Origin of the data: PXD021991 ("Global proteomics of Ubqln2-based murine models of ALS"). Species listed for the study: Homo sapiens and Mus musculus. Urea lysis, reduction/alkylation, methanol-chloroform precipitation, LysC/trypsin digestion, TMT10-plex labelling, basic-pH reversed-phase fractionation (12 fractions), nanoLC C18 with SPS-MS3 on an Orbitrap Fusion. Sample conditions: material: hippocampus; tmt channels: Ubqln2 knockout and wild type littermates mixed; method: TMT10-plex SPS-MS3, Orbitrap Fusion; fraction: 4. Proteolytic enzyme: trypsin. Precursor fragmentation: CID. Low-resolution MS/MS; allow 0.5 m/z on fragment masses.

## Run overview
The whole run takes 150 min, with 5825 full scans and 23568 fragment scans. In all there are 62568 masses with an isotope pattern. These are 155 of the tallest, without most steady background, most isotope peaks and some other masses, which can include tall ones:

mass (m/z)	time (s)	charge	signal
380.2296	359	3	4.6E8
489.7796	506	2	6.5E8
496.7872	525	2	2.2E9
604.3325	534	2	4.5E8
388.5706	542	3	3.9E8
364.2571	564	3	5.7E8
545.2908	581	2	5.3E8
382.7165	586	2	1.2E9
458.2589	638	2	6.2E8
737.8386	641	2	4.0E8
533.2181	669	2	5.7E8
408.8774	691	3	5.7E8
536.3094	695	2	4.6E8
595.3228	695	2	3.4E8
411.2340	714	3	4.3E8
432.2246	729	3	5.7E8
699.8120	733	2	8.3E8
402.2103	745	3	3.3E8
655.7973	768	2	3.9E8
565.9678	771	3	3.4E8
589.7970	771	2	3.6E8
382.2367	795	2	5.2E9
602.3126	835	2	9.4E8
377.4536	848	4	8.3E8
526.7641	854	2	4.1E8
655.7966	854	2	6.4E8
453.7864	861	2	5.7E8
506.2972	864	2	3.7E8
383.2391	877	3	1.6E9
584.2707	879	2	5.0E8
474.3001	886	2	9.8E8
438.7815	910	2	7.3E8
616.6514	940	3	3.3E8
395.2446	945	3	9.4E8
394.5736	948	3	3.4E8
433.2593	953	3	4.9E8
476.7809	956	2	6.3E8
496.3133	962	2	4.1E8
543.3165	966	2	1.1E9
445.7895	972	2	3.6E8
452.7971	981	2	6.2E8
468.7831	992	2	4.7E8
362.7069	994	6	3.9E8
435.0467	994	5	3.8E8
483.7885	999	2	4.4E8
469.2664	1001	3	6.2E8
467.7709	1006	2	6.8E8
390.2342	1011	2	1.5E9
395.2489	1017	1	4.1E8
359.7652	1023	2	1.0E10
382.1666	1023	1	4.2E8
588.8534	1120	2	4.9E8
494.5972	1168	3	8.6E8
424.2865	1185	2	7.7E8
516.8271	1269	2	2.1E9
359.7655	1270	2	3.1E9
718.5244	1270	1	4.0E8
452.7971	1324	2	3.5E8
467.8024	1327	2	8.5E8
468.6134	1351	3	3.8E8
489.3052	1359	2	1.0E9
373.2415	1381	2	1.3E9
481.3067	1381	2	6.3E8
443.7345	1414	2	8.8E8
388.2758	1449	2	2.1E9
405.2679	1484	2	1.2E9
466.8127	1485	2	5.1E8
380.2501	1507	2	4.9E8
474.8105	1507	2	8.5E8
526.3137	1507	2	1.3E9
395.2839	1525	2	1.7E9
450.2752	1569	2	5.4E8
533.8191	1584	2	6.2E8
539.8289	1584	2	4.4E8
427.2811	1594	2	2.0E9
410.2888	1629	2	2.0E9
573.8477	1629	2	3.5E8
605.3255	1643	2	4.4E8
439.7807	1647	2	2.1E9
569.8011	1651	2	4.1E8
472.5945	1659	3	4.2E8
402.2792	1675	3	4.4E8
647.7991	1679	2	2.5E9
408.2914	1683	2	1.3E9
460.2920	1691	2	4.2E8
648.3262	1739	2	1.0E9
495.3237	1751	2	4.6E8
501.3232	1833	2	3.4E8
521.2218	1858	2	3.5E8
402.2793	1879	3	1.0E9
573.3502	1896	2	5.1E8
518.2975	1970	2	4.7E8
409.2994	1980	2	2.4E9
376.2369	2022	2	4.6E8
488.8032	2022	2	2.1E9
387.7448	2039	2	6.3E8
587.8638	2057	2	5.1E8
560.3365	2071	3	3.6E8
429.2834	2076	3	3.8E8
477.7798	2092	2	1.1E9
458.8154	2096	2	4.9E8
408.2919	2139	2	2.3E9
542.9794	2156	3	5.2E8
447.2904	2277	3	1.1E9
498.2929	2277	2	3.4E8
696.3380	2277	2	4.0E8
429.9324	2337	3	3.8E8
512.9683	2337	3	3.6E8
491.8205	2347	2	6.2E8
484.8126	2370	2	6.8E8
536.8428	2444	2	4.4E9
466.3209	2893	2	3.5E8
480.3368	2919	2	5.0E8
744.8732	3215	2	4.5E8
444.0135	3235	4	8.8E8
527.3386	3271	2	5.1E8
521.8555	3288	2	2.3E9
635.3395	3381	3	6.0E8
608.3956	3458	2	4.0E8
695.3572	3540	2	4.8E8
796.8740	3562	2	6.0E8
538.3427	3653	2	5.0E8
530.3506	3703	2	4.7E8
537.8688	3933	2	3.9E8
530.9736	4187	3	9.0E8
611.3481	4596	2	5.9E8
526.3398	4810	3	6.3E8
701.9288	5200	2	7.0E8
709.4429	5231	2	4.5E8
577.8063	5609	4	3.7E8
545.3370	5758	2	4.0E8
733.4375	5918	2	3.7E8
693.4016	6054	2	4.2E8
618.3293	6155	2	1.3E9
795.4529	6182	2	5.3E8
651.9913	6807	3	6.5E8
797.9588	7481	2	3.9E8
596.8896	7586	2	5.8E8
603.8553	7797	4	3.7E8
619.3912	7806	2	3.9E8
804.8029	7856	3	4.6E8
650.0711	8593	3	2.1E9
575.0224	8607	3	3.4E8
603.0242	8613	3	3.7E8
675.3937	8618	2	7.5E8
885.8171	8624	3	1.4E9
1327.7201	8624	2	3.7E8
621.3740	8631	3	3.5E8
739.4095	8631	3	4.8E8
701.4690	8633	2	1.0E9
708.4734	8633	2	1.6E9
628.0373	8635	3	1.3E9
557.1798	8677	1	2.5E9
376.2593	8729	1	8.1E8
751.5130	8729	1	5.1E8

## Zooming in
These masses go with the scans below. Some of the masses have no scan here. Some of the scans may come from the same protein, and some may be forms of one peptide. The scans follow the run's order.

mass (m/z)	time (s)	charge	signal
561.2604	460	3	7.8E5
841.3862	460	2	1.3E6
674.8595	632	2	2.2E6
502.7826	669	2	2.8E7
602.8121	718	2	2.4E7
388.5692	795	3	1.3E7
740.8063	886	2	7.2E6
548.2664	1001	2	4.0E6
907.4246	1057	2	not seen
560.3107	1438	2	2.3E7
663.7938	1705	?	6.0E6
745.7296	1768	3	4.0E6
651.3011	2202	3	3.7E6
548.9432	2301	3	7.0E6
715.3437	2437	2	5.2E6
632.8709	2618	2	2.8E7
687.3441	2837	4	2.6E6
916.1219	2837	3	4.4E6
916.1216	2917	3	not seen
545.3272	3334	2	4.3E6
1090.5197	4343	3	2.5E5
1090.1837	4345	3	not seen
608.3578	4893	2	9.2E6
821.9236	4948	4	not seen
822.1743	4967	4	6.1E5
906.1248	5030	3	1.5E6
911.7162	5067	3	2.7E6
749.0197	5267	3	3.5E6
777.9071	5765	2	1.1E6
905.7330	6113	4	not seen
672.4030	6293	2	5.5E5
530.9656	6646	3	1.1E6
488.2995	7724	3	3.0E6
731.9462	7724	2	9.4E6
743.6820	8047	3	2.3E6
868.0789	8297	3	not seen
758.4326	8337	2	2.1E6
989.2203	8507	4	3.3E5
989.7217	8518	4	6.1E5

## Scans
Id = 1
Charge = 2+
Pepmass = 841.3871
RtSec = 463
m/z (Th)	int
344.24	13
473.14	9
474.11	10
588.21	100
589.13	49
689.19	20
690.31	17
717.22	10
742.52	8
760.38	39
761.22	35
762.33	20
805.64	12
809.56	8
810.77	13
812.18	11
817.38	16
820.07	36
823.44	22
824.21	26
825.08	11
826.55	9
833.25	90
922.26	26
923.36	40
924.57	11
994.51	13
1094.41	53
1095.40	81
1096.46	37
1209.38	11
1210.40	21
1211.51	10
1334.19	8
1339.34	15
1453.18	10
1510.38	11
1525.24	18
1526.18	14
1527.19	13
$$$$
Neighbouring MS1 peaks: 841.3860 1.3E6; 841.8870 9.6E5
Matched peaks: 922.26 [y8], 1094.41 [y10], 1209.38 [y11], 344.24 [b1], 473.14 [b2], 588.21 [b3], 689.19 [b4], 760.38 [b5], 742.52 [b5-H2O], 833.25 [precursor-NH3++], 589.13 [b3 isotope]
Proposed peptides:
1. [+229.1629]-NEDTAPSTC[+57.0215]QSSR (firm, 99%)
Protein: A-kinase anchor protein SPHKAP (Sphkap, Q6NSW3)

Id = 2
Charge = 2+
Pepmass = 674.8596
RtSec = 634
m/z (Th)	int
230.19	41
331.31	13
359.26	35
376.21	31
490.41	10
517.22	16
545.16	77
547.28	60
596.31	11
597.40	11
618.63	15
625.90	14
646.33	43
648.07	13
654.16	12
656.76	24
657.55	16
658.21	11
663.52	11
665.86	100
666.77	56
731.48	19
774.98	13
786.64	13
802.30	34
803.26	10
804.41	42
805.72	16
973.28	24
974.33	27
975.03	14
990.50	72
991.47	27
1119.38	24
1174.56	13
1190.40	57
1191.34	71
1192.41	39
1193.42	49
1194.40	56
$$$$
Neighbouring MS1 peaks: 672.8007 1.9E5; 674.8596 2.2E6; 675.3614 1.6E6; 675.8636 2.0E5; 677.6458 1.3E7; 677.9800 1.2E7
Matched peaks: 376.21 [y1], 490.41 [y2], 547.28 [y3], 804.41 [y6], 990.50 [y8], 359.26 [b1], 545.16 [b3], 802.30 [b6], 517.22 [a3], 665.86 [precursor-H2O++], 803.26 [b6 isotope], 991.47 [y8 isotope]
Proposed peptides:
1. [+229.1629]-EGEEGAGNK[+229.1629] (firm, 99%)
Protein: Protein PBDC1 (Pbdc1, Q9D0B6)

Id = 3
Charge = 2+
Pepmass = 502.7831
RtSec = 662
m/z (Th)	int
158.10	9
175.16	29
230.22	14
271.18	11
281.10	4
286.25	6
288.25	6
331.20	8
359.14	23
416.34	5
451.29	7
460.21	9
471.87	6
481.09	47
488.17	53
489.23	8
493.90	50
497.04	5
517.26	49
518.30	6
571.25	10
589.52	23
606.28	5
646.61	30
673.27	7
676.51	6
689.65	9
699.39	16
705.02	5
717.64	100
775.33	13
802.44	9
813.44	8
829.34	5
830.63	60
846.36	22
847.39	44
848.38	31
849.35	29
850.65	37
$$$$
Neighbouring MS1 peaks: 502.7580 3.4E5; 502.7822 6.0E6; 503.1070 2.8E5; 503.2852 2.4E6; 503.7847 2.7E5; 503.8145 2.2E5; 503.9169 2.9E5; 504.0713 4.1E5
Matched peaks: 175.16 [y1], 288.25 [y2], 359.14 [y3], 488.17 [y4], 517.26 [b3], 646.61 [b4], 717.64 [b5], 830.63 [b6], 158.10 [y1-NH3], 271.18 [y2-NH3], 699.39 [b5-H2O], 813.44 [b6-NH3], 802.44 [a6], 493.90 [precursor-H2O++], 518.30 [b3 isotope]
Proposed peptides:
1. [+229.1629]-SAEEALR (fair, 65%)
2. something unlisted (speculative, 35%)

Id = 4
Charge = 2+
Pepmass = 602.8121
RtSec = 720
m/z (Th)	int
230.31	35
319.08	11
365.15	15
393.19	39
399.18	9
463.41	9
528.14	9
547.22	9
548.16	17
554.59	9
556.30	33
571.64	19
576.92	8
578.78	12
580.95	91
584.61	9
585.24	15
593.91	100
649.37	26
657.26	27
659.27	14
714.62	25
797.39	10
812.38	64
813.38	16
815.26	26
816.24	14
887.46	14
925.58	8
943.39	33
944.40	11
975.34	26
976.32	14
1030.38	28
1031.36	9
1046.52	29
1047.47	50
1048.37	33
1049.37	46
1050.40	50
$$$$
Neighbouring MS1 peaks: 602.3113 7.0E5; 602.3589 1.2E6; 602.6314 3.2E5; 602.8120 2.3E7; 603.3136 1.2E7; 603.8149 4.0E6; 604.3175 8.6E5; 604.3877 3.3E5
Matched peaks: 548.16 [y5], 649.37 [y6], 812.38 [y7], 393.19 [b1], 556.30 [b2], 657.26 [b3], 815.26 [b5], 943.39 [b6], 1030.38 [b7], 797.39 [b5-H2O], 925.58 [b6-H2O], 365.15 [a1], 528.14 [a2], 593.91 [precursor-H2O++], 813.38 [y7 isotope], 816.24 [b5 isotope], 944.40 [b6 isotope], 1031.36 [b7 isotope]
Proposed peptides:
1. [+229.1629]-YYTGTQSR (firm, 99%)
Protein: Adhesion G protein-coupled receptor L1 (Adgrl1, Q80TR1)

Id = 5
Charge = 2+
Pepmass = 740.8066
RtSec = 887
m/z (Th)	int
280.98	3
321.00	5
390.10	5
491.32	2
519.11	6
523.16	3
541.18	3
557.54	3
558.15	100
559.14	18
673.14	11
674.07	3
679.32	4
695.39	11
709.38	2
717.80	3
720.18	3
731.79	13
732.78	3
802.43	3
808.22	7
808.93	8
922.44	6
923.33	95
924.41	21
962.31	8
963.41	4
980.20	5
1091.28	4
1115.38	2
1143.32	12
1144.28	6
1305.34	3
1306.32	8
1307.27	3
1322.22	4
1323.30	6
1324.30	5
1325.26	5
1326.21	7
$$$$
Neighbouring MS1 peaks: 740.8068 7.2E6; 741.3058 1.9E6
Matched peaks: 558.15 [y4], 673.14 [y5], 1091.28 [y8], 390.10 [b1], 519.11 [b2], 679.32 [b3], 808.22 [b4], 923.33 [b5], 980.20 [b6], 1143.32 [b7], 1306.32 [b8], 321.00 [y2-NH3], 541.18 [y4-NH3], 1115.38 [a7], 731.79 [precursor-H2O++], 559.14 [y4 isotope], 674.07 [y5 isotope], 924.41 [b5 isotope], 1144.28 [b7 isotope], 1307.27 [b8 isotope]
Proposed peptides:
1. [+229.1629]-C[+57.0215]EC[+57.0215]EDGYYR (firm, 99%)
Protein: Ephrin type-A receptor 7 (Epha7, Q61772)

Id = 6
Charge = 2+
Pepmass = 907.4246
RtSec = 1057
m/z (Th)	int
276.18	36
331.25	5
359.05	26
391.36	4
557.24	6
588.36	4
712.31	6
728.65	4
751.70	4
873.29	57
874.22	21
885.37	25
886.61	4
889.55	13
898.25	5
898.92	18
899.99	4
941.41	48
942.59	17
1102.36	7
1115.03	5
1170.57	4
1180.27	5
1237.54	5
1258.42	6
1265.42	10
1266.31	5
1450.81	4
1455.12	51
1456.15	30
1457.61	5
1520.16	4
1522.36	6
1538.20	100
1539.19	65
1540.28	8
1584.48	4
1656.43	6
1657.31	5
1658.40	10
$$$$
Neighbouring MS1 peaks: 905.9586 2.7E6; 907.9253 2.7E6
Matched peaks: 276.18 [y2], 712.31 [y6], 941.41 [y8], 1170.57 [y10], 359.05 [b1], 557.24 [b3], 873.29 [b6], 1102.36 [b8], 1265.42 [b9], 331.25 [a1], 1237.54 [a9], 898.25 [precursor-H2O++], 874.22 [b6 isotope], 942.59 [y8 isotope], 1266.31 [b9 isotope]
Proposed peptides:
1. [+229.1629]-EPTSNDTQYSADTR (firm, 99%)
Protein: Phosphatidylinositol 4-phosphate 5-kinase type-1 alpha (Pip5k1a, P70182)

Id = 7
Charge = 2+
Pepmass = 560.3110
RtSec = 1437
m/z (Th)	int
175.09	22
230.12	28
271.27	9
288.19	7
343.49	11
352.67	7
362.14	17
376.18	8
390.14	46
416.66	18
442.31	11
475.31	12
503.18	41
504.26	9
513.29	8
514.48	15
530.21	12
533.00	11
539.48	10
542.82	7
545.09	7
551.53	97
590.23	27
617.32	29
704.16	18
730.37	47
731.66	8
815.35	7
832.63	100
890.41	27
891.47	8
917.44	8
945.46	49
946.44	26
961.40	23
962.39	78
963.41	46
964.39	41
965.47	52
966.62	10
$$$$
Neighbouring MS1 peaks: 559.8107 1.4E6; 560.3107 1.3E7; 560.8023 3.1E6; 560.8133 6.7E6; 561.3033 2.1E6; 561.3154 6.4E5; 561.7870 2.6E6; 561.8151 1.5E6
Matched peaks: 175.09 [y1], 288.19 [y2], 530.21 [y4], 617.32 [y5], 730.37 [y6], 390.14 [b1], 503.18 [b2], 590.23 [b3], 945.46 [b6], 513.29 [y4-NH3], 815.35 [b5-NH3], 362.14 [a1], 475.31 [a2], 917.44 [a6], 551.53 [precursor-H2O++], 504.26 [b2 isotope], 946.44 [b6 isotope]
Proposed peptides:
1. [+229.1629]-C[+57.0215]ISNQIR (firm, 99%)
Protein: Exocyst complex component 1 (Exoc1, Q8R3S6)

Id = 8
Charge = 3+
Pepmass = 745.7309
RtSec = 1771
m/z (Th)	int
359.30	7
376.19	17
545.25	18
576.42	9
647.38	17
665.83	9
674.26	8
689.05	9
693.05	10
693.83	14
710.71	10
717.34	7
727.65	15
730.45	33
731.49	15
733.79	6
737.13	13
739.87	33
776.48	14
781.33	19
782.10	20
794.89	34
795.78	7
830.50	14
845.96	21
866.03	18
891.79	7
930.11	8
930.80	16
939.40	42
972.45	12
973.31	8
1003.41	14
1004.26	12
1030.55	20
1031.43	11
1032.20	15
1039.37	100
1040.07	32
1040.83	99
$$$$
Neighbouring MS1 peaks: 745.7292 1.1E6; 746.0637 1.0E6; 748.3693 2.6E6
Matched peaks: 376.19 [y1], 576.42 [y3], 647.38 [y4], 776.48 [y5], 689.05 [y8++], 717.34 [y9++], 781.33 [y11++], 845.96 [y12++], 939.40 [y14++], 545.25 [b3], 674.26 [b4], 665.83 [b9++], 730.45 [b10++], 794.89 [b11++], 830.50 [b12++], 866.03 [b13++], 930.80 [b14++ or y14-NH3++], 739.87 [precursor-H2O+++]
Proposed peptides:
1. [+229.1629]-EGEEGAGNK[+229.1629]EEAAEK[+229.1629] (firm, 99%)
Protein: Protein PBDC1 (Pbdc1, Q9D0B6)

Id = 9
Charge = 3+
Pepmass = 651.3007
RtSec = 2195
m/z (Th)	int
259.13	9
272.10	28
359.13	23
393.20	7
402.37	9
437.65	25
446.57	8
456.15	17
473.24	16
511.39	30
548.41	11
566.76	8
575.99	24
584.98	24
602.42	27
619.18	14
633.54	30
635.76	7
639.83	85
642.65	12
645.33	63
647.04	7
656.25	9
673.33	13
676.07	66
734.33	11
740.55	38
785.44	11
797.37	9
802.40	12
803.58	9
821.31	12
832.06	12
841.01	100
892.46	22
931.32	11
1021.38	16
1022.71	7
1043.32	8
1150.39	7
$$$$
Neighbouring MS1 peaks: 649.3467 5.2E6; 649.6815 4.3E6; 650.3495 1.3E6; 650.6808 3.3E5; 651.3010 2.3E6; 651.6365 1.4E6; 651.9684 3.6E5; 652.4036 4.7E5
Matched peaks: 272.10 [y2], 359.13 [y3], 473.24 [y4], 673.33 [y6], 802.40 [y7], 931.32 [y8], 734.33 [b5], 821.31 [b6], 892.46 [b7], 1021.38 [b8], 511.39 [b8++], 1150.39 [b9], 575.99 [b9++], 676.07 [b11++], 740.55 [b12++], 797.37 [b13++], 841.01 [b14++], 456.15 [y4-NH3], 656.25 [y6-NH3], 1043.32 [y9-NH3], 832.06 [b14-H2O++], 259.13 [a1], 645.33 [precursor-H2O+++]
Proposed peptides:
1. [+229.1629]-GTC[+57.0215]VSSAEEEAENSPR (firm, 99%)
Protein: Ephrin type-A receptor 7 (Epha7, Q61772)

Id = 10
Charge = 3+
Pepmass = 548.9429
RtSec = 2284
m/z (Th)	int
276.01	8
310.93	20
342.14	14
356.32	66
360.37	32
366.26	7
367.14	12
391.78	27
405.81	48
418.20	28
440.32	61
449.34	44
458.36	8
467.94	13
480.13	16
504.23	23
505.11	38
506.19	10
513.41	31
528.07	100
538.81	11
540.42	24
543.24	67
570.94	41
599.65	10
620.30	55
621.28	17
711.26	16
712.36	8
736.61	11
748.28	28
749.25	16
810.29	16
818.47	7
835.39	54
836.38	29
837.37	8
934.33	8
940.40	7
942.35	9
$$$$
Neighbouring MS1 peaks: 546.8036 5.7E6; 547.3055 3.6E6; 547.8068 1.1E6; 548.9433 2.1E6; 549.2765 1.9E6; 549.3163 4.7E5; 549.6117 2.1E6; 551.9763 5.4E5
Matched peaks: 505.11 [y4], 620.30 [y5], 748.28 [y6], 835.39 [y7], 418.20 [y7++], 934.33 [y8], 467.94 [y8++], 367.14 [b1], 480.13 [b2], 276.01 [b3++], 711.26 [b4], 356.32 [b4++], 810.29 [b5], 405.81 [b5++], 449.34 [b6++], 513.41 [b7++], 570.94 [b8++], 599.65 [b9++], 538.81 [y9-H2O++], 440.32 [b6-H2O++], 504.23 [b7-H2O++], 543.24 [precursor-H2O+++], 506.19 [y4 isotope], 621.28 [y5 isotope], 712.36 [b4 isotope], 749.25 [y6 isotope], 836.38 [y7 isotope]
Proposed peptides:
1. [+229.1629]-HLAC[+57.0215]VSQDGC[+57.0215]LR (firm, 99%)
Protein: Dystrophia myotonica WD repeat-containing protein (Dmwd, Q08274)

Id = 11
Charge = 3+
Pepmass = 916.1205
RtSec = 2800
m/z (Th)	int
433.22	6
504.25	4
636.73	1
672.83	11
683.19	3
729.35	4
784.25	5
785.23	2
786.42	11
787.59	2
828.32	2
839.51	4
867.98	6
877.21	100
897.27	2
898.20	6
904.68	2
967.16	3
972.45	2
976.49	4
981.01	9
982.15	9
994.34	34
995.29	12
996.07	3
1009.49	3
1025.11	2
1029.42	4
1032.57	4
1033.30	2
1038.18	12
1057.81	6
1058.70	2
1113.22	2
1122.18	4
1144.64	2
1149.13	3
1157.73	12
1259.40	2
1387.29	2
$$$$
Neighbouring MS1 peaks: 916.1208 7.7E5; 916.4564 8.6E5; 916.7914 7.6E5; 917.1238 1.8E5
Matched peaks: 433.22 [y2], 504.25 [y3], 729.35 [y6], 786.42 [y7], 1144.64 [y10], 877.21 [y16++], 1032.57 [y19++], 839.51 [y23+++], 683.19 [b6], 784.25 [b7], 994.34 [b9], 1259.40 [b12], 981.01 [b18++], 1009.49 [b19++], 1038.18 [b20++], 1122.18 [b22++], 1157.73 [b23++], 867.98 [y16-H2O++], 976.49 [b9-H2O], 785.23 [b7 isotope], 787.59 [y7 isotope], 995.29 [b9 isotope]
Proposed peptides:
1. TEGHEETPLPPAQSQTQEGGPAAGK[+229.1629] (firm, 99%)
Protein: Microtubule-associated protein 6 (Map6, Q7TSJ2)

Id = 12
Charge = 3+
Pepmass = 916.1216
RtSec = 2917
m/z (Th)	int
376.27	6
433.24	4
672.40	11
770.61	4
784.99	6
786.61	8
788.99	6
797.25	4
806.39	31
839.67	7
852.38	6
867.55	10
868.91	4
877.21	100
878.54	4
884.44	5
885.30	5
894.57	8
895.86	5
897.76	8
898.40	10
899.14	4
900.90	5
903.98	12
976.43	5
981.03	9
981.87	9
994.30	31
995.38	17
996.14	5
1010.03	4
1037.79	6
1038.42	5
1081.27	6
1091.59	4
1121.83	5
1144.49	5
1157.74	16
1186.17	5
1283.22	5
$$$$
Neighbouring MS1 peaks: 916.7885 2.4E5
Same precursor as scan 11, but 2 min later. Shared peaks include that scan's b9, b18++, b23++, y2, y7, y10 and y16++.
Matched peaks: 376.27 [y1], 433.24 [y2], 672.40 [y5], 786.61 [y7], 1144.49 [y10], 877.21 [y16++], 981.87 [y18++], 994.30 [b9], 1091.59 [b10], 852.38 [b16++], 981.03 [b18++], 1157.74 [b23++], 1186.17 [b24++], 898.40 [y8-NH3], 976.43 [b9-H2O], 995.38 [b9 isotope]
Proposed peptides:
1. TEGHEETPLPPAQSQTQEGGPAAGK[+229.1629] (good, 90%)
Protein: Microtubule-associated protein 6 (Map6, Q7TSJ2)

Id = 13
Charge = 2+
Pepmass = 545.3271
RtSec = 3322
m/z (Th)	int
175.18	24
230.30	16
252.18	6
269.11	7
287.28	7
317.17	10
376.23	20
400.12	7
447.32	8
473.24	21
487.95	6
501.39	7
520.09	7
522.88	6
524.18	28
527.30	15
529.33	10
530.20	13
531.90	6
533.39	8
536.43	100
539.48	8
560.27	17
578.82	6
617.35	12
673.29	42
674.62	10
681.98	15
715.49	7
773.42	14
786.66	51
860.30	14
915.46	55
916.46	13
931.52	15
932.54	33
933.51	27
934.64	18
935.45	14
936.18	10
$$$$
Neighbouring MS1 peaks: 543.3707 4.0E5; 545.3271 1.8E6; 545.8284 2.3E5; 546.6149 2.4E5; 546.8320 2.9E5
Matched peaks: 175.18 [y1], 530.20 [y4], 617.35 [y5], 773.42 [y7], 317.17 [b1], 473.24 [b3], 560.27 [b4], 673.29 [b5], 915.46 [b7], 400.12 [y3-NH3], 536.43 [precursor-H2O++], 916.46 [b7 isotope]
Proposed peptides:
1. [+229.1629]-SGVSILER (firm, 99%)
Protein: DnaJ homolog subfamily C member 16 (Dnajc16, Q80TN4)

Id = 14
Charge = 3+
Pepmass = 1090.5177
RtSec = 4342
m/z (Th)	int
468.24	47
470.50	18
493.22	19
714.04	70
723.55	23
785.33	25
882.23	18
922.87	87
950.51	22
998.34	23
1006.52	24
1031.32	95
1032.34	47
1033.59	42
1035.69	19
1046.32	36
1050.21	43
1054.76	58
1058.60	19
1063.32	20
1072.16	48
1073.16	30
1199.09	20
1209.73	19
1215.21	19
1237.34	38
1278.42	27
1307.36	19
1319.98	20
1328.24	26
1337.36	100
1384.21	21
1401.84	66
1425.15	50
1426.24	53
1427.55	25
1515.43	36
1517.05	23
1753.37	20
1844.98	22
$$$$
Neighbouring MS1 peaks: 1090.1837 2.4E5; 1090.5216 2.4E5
Matched peaks: 468.24 [y4], 1278.42 [y26++], 723.55 [b13++], 1844.98 [b17], 922.87 [b17++], 1237.34 [b24++], 1337.36 [b26++], 1401.84 [b27++], 1427.55 [b13-H2O], 785.33 [b6-NH3 or b15-H2O++], 1328.24 [b26-H2O++ or y13]
Proposed peptides:
1. [+229.1629]-AEN[+0.9840]GLSTEPSSAAAAQEPDDSSAGQAEPVPR (tentative, 55%)
2. something unlisted (tentative, 45%)
Protein: UPF0688 protein C1orf174 homolog (Q80WR5), if the peptide is right

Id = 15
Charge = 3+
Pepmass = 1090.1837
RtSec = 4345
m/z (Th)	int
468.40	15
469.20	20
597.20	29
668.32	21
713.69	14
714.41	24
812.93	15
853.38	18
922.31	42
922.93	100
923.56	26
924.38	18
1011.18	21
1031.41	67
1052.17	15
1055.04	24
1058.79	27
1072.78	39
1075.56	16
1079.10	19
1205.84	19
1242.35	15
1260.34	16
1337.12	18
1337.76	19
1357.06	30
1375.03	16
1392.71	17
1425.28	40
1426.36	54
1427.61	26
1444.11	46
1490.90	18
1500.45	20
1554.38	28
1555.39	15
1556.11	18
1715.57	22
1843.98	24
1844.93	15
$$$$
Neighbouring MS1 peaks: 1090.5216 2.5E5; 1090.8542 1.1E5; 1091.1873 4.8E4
Matched peaks: 468.40 [y4], 597.20 [y5], 668.32 [y6], 853.38 [y8], 1011.18 [y10], 1425.28 [y14], 1554.38 [y15], 714.41 [b5], 1031.41 [b8], 1843.98 [b17], 922.93 [b17++], 1427.61 [b13-NH3], 1555.39 [y15 isotope], 1844.93 [b17 isotope]
Proposed peptides:
1. [+229.1629]-AENGLSTEPSSAAAAQEPDDSSAGQAEPVPR (good, 90%)
Protein: UPF0688 protein C1orf174 homolog (Q80WR5)

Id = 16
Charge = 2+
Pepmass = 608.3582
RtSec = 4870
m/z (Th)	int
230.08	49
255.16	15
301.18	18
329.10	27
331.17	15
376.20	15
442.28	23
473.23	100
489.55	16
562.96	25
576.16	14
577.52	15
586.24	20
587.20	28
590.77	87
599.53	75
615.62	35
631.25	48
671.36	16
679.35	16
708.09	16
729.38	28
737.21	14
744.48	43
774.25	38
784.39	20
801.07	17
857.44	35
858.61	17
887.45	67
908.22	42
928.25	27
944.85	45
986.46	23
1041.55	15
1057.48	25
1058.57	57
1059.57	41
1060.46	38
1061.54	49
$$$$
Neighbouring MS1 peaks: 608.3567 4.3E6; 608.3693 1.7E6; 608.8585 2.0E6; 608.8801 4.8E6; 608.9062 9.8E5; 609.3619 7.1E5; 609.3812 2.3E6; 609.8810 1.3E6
Matched peaks: 774.25 [y7], 887.45 [y8], 329.10 [b1], 442.28 [b2], 671.36 [b5], 784.39 [b6], 1041.55 [b8], 255.16 [y2-NH3], 301.18 [a1], 599.53 [precursor-H2O++]
Proposed peptides:
1. [+229.1629]-VLGTALC[+57.0215]PR (firm, 99%)
Protein: Dystrophia myotonica WD repeat-containing protein (Dmwd, Q08274)

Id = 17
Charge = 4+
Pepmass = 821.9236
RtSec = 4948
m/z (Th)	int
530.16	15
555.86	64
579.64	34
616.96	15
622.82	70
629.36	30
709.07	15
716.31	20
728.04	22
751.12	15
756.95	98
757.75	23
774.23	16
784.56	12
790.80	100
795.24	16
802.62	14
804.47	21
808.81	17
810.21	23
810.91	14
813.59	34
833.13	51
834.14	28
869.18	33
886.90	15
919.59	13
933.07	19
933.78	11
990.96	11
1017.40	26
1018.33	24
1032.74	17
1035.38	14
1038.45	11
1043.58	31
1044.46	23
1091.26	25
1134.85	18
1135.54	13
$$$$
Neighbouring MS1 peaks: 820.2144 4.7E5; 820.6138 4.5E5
Matched peaks: 784.56 [y12++], 833.13 [y13++], 555.86 [y13+++], 579.64 [y14+++], 933.07 [y15++], 990.96 [y16++], 1091.26 [y19++], 756.95 [y20+++], 795.24 [y21+++], 530.16 [b3], 629.36 [b4], 716.31 [b5], 1017.40 [b7], 810.91 [b14++], 1135.54 [b18++]
Proposed peptides:
1. [+229.1629]-QATVSWDSGGSDEAPPK[+229.1629]PSRPGYPSPR (firm, 99%)
Protein: Focal adhesion kinase 1 (Ptk2, P34152)

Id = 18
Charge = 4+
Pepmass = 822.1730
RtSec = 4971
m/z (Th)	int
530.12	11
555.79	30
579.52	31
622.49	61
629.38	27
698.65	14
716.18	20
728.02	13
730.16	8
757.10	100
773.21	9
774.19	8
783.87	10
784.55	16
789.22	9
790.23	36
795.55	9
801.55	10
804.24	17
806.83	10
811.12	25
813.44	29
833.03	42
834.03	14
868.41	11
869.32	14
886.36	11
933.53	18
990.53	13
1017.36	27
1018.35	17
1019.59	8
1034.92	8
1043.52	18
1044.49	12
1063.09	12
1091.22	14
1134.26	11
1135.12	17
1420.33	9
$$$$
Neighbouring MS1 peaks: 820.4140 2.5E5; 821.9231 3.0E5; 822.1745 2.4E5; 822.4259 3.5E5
Matched peaks: 773.21 [y7], 784.55 [y12++], 833.03 [y13++], 555.79 [y13+++], 868.41 [y14++], 579.52 [y14+++], 622.49 [y15+++], 990.53 [y16++], 1091.22 [y19++], 757.10 [y20+++], 886.36 [y23+++], 530.12 [b3], 629.38 [b4], 716.18 [b5], 1017.36 [b7], 811.12 [b14++], 1135.12 [b18++], 1018.35 [b7 isotope]
Proposed peptides:
1. [+229.1629]-QATVSWDSGGSDEAPPK[+229.1629]PSRPGYPSPR via the M+1 peak (good, 90%)
Protein: Focal adhesion kinase 1 (Ptk2, P34152)

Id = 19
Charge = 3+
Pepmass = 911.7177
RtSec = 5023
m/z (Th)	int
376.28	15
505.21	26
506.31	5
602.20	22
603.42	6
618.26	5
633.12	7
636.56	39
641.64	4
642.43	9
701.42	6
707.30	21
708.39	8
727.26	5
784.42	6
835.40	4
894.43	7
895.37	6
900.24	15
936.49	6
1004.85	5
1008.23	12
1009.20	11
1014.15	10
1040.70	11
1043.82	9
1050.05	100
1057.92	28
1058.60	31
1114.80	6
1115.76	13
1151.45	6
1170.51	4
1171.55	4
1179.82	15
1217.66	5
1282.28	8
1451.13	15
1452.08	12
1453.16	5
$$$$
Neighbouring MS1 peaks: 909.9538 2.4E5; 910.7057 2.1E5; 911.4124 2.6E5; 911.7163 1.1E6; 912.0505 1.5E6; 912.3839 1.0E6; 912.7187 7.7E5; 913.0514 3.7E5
Matched peaks: 376.28 [y1], 505.21 [y2], 636.56 [y3], 707.30 [y4], 835.40 [y5], 936.49 [y6], 727.26 [y11++], 784.42 [y12++], 1043.82 [y16++], 1151.45 [y18++], 1014.15 [b18++], 1114.80 [b20++], 1179.82 [b21++], 618.26 [y3-H2O], 1004.85 [b18-H2O++], 1170.51 [b21-H2O++], 1040.70 [b19-H2O++ or b19-NH3++], 506.31 [y2 isotope], 708.39 [y4 isotope]
Proposed peptides:
1. NADMSEDM[+15.9949]QQDAVDC[+57.0215]ATQAMEK[+229.1629] (good, 85%)
2. NADM[+15.9949]SEDMQQDAVDC[+57.0215]ATQAMEK[+229.1629] (speculative, 15%)
Too few site-determining ions to place the modification firmly.
Protein: Dynein light chain 2, cytoplasmic (Dynll2, Q9D0M5)

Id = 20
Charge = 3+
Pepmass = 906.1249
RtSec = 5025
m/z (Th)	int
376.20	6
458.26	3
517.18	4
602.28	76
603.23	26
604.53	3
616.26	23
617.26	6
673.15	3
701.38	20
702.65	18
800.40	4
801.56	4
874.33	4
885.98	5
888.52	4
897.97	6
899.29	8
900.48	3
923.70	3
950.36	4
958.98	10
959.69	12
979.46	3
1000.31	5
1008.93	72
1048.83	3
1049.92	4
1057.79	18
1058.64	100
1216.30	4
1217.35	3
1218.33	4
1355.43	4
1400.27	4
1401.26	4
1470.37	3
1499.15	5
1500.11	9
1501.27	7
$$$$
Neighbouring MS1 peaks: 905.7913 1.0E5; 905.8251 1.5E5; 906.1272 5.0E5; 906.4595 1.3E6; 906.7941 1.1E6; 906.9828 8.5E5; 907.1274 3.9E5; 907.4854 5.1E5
Matched peaks: 376.20 [y1], 602.28 [y3], 701.38 [y4], 800.40 [y5], 517.18 [b3], 616.26 [b4], 673.15 [b5], 899.29 [b7], 958.98 [b18++], 1008.93 [b19++], 1057.79 [b20++], 1048.83 [b20-H2O++], 603.23 [y3 isotope], 617.26 [b4 isotope], 900.48 [b7 isotope]
Proposed peptides:
1. [+229.1629]-SEAVGPEPGSSGEETSDAVVPEK[+229.1629] (good, 90%)
Protein: Protein FAM13C (Fam13c, Q9DBR2)

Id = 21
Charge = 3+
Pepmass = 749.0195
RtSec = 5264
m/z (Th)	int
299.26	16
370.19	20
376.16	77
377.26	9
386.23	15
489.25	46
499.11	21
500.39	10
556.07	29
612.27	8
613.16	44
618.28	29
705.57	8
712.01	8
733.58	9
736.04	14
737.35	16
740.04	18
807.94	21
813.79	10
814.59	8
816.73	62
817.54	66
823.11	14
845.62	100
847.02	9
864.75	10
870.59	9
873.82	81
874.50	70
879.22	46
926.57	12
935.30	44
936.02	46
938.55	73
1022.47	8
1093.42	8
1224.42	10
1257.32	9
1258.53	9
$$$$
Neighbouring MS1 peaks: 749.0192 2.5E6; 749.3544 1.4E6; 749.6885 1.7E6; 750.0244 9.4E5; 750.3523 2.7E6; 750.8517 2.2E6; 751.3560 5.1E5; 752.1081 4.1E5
Matched peaks: 376.16 [y1], 489.25 [y2], 618.28 [y3], 612.27 [y9++], 740.04 [y12++], 816.73 [y14++], 845.62 [y15++], 873.82 [y16++], 938.55 [y17++], 370.19 [b5], 499.11 [b6], 556.07 [b7], 613.16 [b8], 1093.42 [b14], 1224.42 [b15], 879.22 [b20++], 935.30 [b21++], 807.94 [y14-H2O++], 926.57 [b21-H2O++], 377.26 [y1 isotope]
Proposed peptides:
1. [+42.0106]-AAGGAEGGPGPSAAMGDC[+57.0215]AEIK[+229.1629] (firm, 99%)
Protein: Dystrophia myotonica WD repeat-containing protein (Dmwd, Q08274)

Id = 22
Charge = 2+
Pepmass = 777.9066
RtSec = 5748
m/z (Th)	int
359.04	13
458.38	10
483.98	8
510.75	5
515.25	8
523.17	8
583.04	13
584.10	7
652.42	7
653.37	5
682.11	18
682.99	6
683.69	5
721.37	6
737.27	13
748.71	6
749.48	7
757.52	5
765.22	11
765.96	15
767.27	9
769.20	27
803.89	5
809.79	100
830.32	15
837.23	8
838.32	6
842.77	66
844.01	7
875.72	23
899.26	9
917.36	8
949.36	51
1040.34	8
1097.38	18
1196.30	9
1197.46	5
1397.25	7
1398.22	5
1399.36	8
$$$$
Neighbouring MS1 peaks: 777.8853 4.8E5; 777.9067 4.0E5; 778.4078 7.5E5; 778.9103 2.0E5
Matched peaks: 523.17 [y2], 652.42 [y3], 1040.34 [y6], 1097.38 [y7], 1196.30 [y8], 359.04 [b1], 515.25 [b3], 765.22 [y4-H2O], 1197.46 [y8 isotope]
Proposed peptides:
1. [+229.1629]-EVGPC[+57.0215]MEFK[+229.1629] (good, 95%)
Protein: RNA binding motif protein 6 (Rbm6, S4R1W5)

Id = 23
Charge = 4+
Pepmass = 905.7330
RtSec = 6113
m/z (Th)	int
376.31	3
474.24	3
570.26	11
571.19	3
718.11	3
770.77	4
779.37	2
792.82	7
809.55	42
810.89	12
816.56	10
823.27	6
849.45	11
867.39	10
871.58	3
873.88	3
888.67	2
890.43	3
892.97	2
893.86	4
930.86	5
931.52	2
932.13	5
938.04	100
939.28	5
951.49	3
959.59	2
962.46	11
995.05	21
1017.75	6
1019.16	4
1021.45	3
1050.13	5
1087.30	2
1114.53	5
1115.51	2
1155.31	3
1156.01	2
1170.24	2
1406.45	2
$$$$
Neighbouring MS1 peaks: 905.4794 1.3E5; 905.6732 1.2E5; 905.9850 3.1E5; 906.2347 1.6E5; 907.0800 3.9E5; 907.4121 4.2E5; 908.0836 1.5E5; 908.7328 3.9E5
Matched peaks: 376.31 [y1], 570.26 [y3], 809.55 [y6], 1021.45 [y8], 816.56 [y12++], 962.46 [y14++], 1087.30 [y16++], 474.24 [b2], 849.45 [b14++], 930.86 [b15++], 995.05 [b16++], 867.39 [b20+++], 1406.45 [b22++], 938.04 [b22+++], 571.19 [y3 isotope]
Proposed peptides:
1. [+229.1629]-EDGSFQGPTGNQHIYQPVGK[+229.1629]PDPAAPPK[+229.1629] (firm, 99%)
Protein: Focal adhesion kinase 1 (Ptk2, P34152)

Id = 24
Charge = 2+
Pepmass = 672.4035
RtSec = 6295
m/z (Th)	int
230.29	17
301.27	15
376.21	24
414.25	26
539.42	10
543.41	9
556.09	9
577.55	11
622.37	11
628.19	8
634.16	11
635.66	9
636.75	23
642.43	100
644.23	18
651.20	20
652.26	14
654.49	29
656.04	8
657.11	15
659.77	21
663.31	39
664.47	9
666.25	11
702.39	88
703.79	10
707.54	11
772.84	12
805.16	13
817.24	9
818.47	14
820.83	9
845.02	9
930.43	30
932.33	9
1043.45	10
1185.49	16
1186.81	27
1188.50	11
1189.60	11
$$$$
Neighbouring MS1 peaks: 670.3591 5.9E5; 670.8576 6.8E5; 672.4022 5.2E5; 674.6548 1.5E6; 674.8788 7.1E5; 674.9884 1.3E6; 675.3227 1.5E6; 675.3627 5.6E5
Matched peaks: 376.21 [y1], 539.42 [y2], 702.39 [y3], 817.24 [y4], 930.43 [y5], 1043.45 [y6], 301.27 [b1], 414.25 [b2], 642.43 [b4], 663.31 [precursor-H2O++]
Proposed peptides:
1. [+229.1629]-AILDYYK[+229.1629] (firm, 99%)
Protein: BTB/POZ domain-containing protein 10 (Btbd10, Q80X66)

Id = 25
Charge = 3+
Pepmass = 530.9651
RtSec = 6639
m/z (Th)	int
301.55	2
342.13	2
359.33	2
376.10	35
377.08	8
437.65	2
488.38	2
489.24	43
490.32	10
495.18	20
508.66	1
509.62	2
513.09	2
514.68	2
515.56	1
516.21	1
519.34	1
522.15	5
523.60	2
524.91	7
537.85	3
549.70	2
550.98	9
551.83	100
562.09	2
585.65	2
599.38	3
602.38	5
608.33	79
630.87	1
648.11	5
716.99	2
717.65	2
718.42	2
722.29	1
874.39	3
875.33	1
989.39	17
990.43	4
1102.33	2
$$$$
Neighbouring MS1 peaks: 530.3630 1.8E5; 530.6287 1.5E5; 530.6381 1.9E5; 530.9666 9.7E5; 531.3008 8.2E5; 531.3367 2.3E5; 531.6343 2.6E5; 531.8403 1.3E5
Matched peaks: 376.10 [y1], 489.24 [y2], 602.38 [y3], 301.55 [y3++], 874.39 [b6], 437.65 [b6++], 989.39 [b7], 495.18 [b7++], 551.83 [b8++], 608.33 [b9++], 550.98 [y8-H2O++], 599.38 [b9-H2O++], 524.91 [precursor-H2O+++], 377.08 [y1 isotope], 490.32 [y2 isotope], 875.33 [b6 isotope], 990.43 [b7 isotope]
Proposed peptides:
1. [+229.1629]-QDDQTGDLIK[+229.1629] (good, 95%)
Protein: eIF-2-alpha kinase GCN2 (EIF2AK4, Q9P2K8, Homo sapiens)

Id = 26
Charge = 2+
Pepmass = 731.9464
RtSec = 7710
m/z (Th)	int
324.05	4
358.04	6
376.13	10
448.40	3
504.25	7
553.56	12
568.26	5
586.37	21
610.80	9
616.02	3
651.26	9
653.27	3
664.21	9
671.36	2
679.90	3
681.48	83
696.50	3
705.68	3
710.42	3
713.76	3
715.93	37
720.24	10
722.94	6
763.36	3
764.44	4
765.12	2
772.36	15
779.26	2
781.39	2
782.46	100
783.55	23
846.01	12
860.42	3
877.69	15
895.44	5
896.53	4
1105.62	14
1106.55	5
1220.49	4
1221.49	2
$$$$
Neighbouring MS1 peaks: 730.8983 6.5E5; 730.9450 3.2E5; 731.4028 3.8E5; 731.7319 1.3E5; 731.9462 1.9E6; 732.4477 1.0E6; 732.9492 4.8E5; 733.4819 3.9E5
Matched peaks: 376.13 [y1], 586.37 [y3], 782.46 [y5], 895.44 [y6], 448.40 [y6++], 1105.62 [y8], 553.56 [y8++], 610.80 [y9++], 358.04 [b3], 681.48 [b6], 764.44 [y5-H2O], 664.21 [b6-NH3], 860.42 [b8-NH3], 653.27 [a6], 877.69 [b8 or y6-H2O], 722.94 [precursor-H2O++], 783.55 [y5 isotope], 896.53 [y6 isotope], 1106.55 [y8 isotope]
Proposed peptides:
1. NQDPIIPVPLK[+229.1629] (firm, 99%)
Protein: Microtubule-associated protein 6 (Map6, Q7TSJ2)

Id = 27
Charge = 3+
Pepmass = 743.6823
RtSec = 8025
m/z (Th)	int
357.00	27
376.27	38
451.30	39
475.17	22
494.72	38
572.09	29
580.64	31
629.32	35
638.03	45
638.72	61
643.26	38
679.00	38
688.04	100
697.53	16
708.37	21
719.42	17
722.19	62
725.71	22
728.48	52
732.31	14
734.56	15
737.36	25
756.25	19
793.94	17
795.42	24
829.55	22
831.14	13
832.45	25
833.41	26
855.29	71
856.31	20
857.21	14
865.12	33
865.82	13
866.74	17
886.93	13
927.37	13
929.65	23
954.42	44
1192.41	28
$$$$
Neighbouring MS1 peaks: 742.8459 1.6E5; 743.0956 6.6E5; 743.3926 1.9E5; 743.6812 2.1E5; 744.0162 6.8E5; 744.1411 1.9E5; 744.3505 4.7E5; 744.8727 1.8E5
Matched peaks: none made
Proposed peptides: unassigned

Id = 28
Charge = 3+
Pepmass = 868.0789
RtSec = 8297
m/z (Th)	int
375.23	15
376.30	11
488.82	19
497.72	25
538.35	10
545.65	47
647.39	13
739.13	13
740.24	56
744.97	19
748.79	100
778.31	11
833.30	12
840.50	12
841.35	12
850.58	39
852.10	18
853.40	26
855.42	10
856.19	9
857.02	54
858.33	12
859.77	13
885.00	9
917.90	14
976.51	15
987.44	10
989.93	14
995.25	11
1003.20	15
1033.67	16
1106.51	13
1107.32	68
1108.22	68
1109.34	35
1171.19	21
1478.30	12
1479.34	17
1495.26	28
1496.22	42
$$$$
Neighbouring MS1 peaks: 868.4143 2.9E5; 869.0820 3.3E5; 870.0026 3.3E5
Matched peaks: 375.23 [y3], 538.35 [y4], 739.13 [y6], 853.40 [y7], 748.79 [y13++], 855.42 [y15++], 647.39 [b4], 778.31 [b5], 497.72 [b7++], 1107.32 [b8], 744.97 [b12++], 989.93 [b16++]
Proposed peptides:
1. [+229.1629]-EAC[+57.0215]GMDTLPLNGNFNNSYSLR (good, 90%)
Protein: Adhesion G protein-coupled receptor L1 (Adgrl1, Q80TR1)

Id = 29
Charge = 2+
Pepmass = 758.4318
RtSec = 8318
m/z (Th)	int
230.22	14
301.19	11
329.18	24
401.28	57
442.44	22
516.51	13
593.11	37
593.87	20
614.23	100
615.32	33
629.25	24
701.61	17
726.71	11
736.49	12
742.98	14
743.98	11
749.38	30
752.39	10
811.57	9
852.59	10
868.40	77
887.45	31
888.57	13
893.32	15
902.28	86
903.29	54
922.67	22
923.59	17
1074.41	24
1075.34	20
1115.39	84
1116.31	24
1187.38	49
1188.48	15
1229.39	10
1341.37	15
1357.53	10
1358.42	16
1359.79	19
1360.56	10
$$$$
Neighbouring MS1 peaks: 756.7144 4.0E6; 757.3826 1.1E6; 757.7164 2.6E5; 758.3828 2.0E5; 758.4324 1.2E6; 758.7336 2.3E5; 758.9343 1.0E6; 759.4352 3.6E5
Matched peaks: 401.28 [y3], 629.25 [y5], 902.28 [y8], 1074.41 [y10], 1187.38 [y11], 329.18 [b1], 614.23 [b4], 887.45 [b7], 1115.39 [b9], 1341.37 [b11], 301.19 [a1], 749.38 [precursor-H2O++], 615.32 [b4 isotope], 888.57 [b7 isotope], 903.29 [y8 isotope], 1075.34 [y10 isotope], 1116.31 [b9 isotope], 1188.48 [y11 isotope]
Proposed peptides:
1. [+229.1629]-VLGDSGELDILR (firm, 99%)
Protein: Sodium channel protein type 8 subunit alpha (Scn8a, Q9WTU3)

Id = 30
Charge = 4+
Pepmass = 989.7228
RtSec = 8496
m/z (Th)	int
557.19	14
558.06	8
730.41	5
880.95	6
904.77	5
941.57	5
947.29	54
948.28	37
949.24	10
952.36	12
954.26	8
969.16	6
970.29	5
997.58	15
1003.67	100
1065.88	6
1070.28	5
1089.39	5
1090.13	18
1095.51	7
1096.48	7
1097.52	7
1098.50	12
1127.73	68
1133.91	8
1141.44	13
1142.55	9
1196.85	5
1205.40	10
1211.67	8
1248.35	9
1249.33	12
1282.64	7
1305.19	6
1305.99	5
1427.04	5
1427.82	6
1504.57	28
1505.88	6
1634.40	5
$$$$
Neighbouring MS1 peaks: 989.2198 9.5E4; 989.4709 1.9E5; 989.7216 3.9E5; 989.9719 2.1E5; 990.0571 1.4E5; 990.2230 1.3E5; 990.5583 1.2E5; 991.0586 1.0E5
Matched peaks: 557.19 [y5], 904.77 [y16++], 969.16 [y17++], 1097.52 [y20++], 1141.44 [y21++], 1205.40 [y22++], 1248.35 [y23++], 1305.19 [y24++], 1427.04 [y26++], 1504.57 [y28++], 947.29 [b6], 880.95 [b14++], 948.28 [b6 isotope]
Proposed peptides:
1. [+229.1629]-EEC[+57.0215]IGEPGPFLSQSGSLEETEGHQPEETIPDVAR via the M+2 peak (good, 90%)
Protein: A-kinase anchor protein SPHKAP (Sphkap, Q6NSW3)

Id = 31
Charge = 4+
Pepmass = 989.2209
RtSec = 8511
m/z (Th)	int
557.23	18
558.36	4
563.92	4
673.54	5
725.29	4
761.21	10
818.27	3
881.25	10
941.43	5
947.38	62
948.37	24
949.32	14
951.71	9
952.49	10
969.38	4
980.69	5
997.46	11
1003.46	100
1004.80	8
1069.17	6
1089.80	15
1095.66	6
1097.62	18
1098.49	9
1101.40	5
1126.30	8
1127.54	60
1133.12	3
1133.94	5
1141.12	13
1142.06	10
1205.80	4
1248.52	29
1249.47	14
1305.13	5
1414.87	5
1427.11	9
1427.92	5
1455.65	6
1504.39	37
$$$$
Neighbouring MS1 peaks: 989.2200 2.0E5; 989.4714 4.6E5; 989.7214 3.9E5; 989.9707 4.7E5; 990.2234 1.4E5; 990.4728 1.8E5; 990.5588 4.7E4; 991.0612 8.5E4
Matched peaks: 557.23 [y5], 1126.30 [y10], 563.92 [y10++], 969.38 [y17++], 1069.17 [y19++], 1097.62 [y20++], 1141.12 [y21++], 1248.52 [y23++], 1305.13 [y24++], 1427.11 [y26++], 951.71 [y26+++], 1455.65 [y27++], 1504.39 [y28++], 1003.46 [y28+++], 761.21 [b4], 818.27 [b5], 947.38 [b6], 1101.40 [b8], 1414.87 [b24++], 558.36 [y5 isotope], 948.37 [b6 isotope]
Proposed peptides:
1. [+229.1629]-EEC[+57.0215]IGEPGPFLSQSGSLEETEGHQPEETIPDVAR (good, 90%)
Protein: A-kinase anchor protein SPHKAP (Sphkap, Q6NSW3)

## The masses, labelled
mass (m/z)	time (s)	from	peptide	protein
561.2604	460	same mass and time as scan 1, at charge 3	[+229.1629]-NEDTAPSTC[+57.0215]QSSR	Sphkap
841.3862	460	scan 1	[+229.1629]-NEDTAPSTC[+57.0215]QSSR	Sphkap
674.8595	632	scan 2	[+229.1629]-EGEEGAGNK[+229.1629]	Pbdc1
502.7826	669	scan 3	[+229.1629]-SAEEALR (uncertain)	-
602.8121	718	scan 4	[+229.1629]-YYTGTQSR	Adgrl1
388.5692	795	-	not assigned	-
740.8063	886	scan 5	[+229.1629]-C[+57.0215]EC[+57.0215]EDGYYR	Epha7
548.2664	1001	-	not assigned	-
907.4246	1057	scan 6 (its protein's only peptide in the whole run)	[+229.1629]-EPTSNDTQYSADTR	Pip5k1a (rests on one peptide)
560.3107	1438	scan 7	[+229.1629]-C[+57.0215]ISNQIR	Exoc1
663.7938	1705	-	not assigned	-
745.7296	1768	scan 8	[+229.1629]-EGEEGAGNK[+229.1629]EEAAEK[+229.1629]	Pbdc1
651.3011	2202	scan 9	[+229.1629]-GTC[+57.0215]VSSAEEEAENSPR	Epha7
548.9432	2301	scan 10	[+229.1629]-HLAC[+57.0215]VSQDGC[+57.0215]LR	Dmwd
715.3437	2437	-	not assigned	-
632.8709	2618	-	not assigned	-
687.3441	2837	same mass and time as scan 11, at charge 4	TEGHEETPLPPAQSQTQEGGPAAGK[+229.1629]	Map6
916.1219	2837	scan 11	TEGHEETPLPPAQSQTQEGGPAAGK[+229.1629]	Map6
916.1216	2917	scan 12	TEGHEETPLPPAQSQTQEGGPAAGK[+229.1629]	Map6
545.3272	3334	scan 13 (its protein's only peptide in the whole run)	[+229.1629]-SGVSILER	Dnajc16 (rests on one peptide)
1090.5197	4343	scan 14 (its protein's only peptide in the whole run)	[+229.1629]-AEN[+0.9840]GLSTEPSSAAAAQEPDDSSAGQAEPVPR (uncertain)	UPF0688 protein C1orf174 homolog (Q80WR5), if the peptide is right (rests on one peptide)
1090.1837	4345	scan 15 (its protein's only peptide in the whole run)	[+229.1629]-AENGLSTEPSSAAAAQEPDDSSAGQAEPVPR	UPF0688 protein C1orf174 homolog (Q80WR5) (rests on one peptide)
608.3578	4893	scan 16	[+229.1629]-VLGTALC[+57.0215]PR	Dmwd
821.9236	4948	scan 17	[+229.1629]-QATVSWDSGGSDEAPPK[+229.1629]PSRPGYPSPR	Ptk2
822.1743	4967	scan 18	[+229.1629]-QATVSWDSGGSDEAPPK[+229.1629]PSRPGYPSPR via the M+1 peak	Ptk2
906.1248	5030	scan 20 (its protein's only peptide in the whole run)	[+229.1629]-SEAVGPEPGSSGEETSDAVVPEK[+229.1629]	Fam13c (rests on one peptide)
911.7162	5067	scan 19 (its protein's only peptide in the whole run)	NADMSEDM[+15.9949]QQDAVDC[+57.0215]ATQAMEK[+229.1629] (site uncertain)	Dynll2 (rests on one peptide)
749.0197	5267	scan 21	[+42.0106]-AAGGAEGGPGPSAAMGDC[+57.0215]AEIK[+229.1629]	Dmwd
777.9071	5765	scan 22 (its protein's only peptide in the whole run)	[+229.1629]-EVGPC[+57.0215]MEFK[+229.1629]	Rbm6 (rests on one peptide)
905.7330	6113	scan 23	[+229.1629]-EDGSFQGPTGNQHIYQPVGK[+229.1629]PDPAAPPK[+229.1629]	Ptk2
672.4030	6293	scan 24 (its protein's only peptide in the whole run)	[+229.1629]-AILDYYK[+229.1629]	Btbd10 (rests on one peptide)
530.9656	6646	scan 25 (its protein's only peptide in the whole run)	[+229.1629]-QDDQTGDLIK[+229.1629]	EIF2AK4 (rests on one peptide)
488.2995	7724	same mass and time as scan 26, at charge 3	NQDPIIPVPLK[+229.1629]	Map6
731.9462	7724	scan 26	NQDPIIPVPLK[+229.1629]	Map6
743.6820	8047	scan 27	not assigned	-
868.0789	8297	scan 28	[+229.1629]-EAC[+57.0215]GMDTLPLNGNFNNSYSLR	Adgrl1
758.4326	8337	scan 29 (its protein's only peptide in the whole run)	[+229.1629]-VLGDSGELDILR	Scn8a (rests on one peptide)
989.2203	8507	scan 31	[+229.1629]-EEC[+57.0215]IGEPGPFLSQSGSLEETEGHQPEETIPDVAR	Sphkap
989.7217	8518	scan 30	[+229.1629]-EEC[+57.0215]IGEPGPFLSQSGSLEETEGHQPEETIPDVAR via the M+2 peak	Sphkap

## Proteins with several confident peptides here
- Scans 1, 30 and 31: 2 peptides of A-kinase anchor protein SPHKAP (Sphkap, Q6NSW3). These scans cover residues 1424-1470 of its 1687 residues.
- Scans 2 and 8: 2 peptides of Protein PBDC1 (Pbdc1, Q9D0B6). These scans cover residues 166-180 of its 198 residues.
- Scans 4 and 28: 2 peptides of Adhesion G protein-coupled receptor L1 (Adgrl1, Q80TR1). These scans cover residues 1135-1142 and 1229-1249 of its 1466 residues.
- Scans 5 and 9: 2 peptides of Ephrin type-A receptor 7 (Epha7, Q61772). These scans cover residues 232-247 and 310-318 of its 998 residues.
- Scans 10, 16 and 21: 3 peptides of Dystrophia myotonica WD repeat-containing protein (Dmwd, Q08274). These scans cover residues 2-23, 295-306 and 569-577 of its 665 residues.
- Scans 11, 12 and 26: 2 peptides of Microtubule-associated protein 6 (Map6, Q7TSJ2). These scans cover residues 340-364 and 841-851 of its 906 residues.
- Scans 17, 18 and 23: 2 peptides of Focal adhesion kinase 1 (Ptk2, P34152). These scans cover residues 698-724 and 847-874 of its 1052 residues.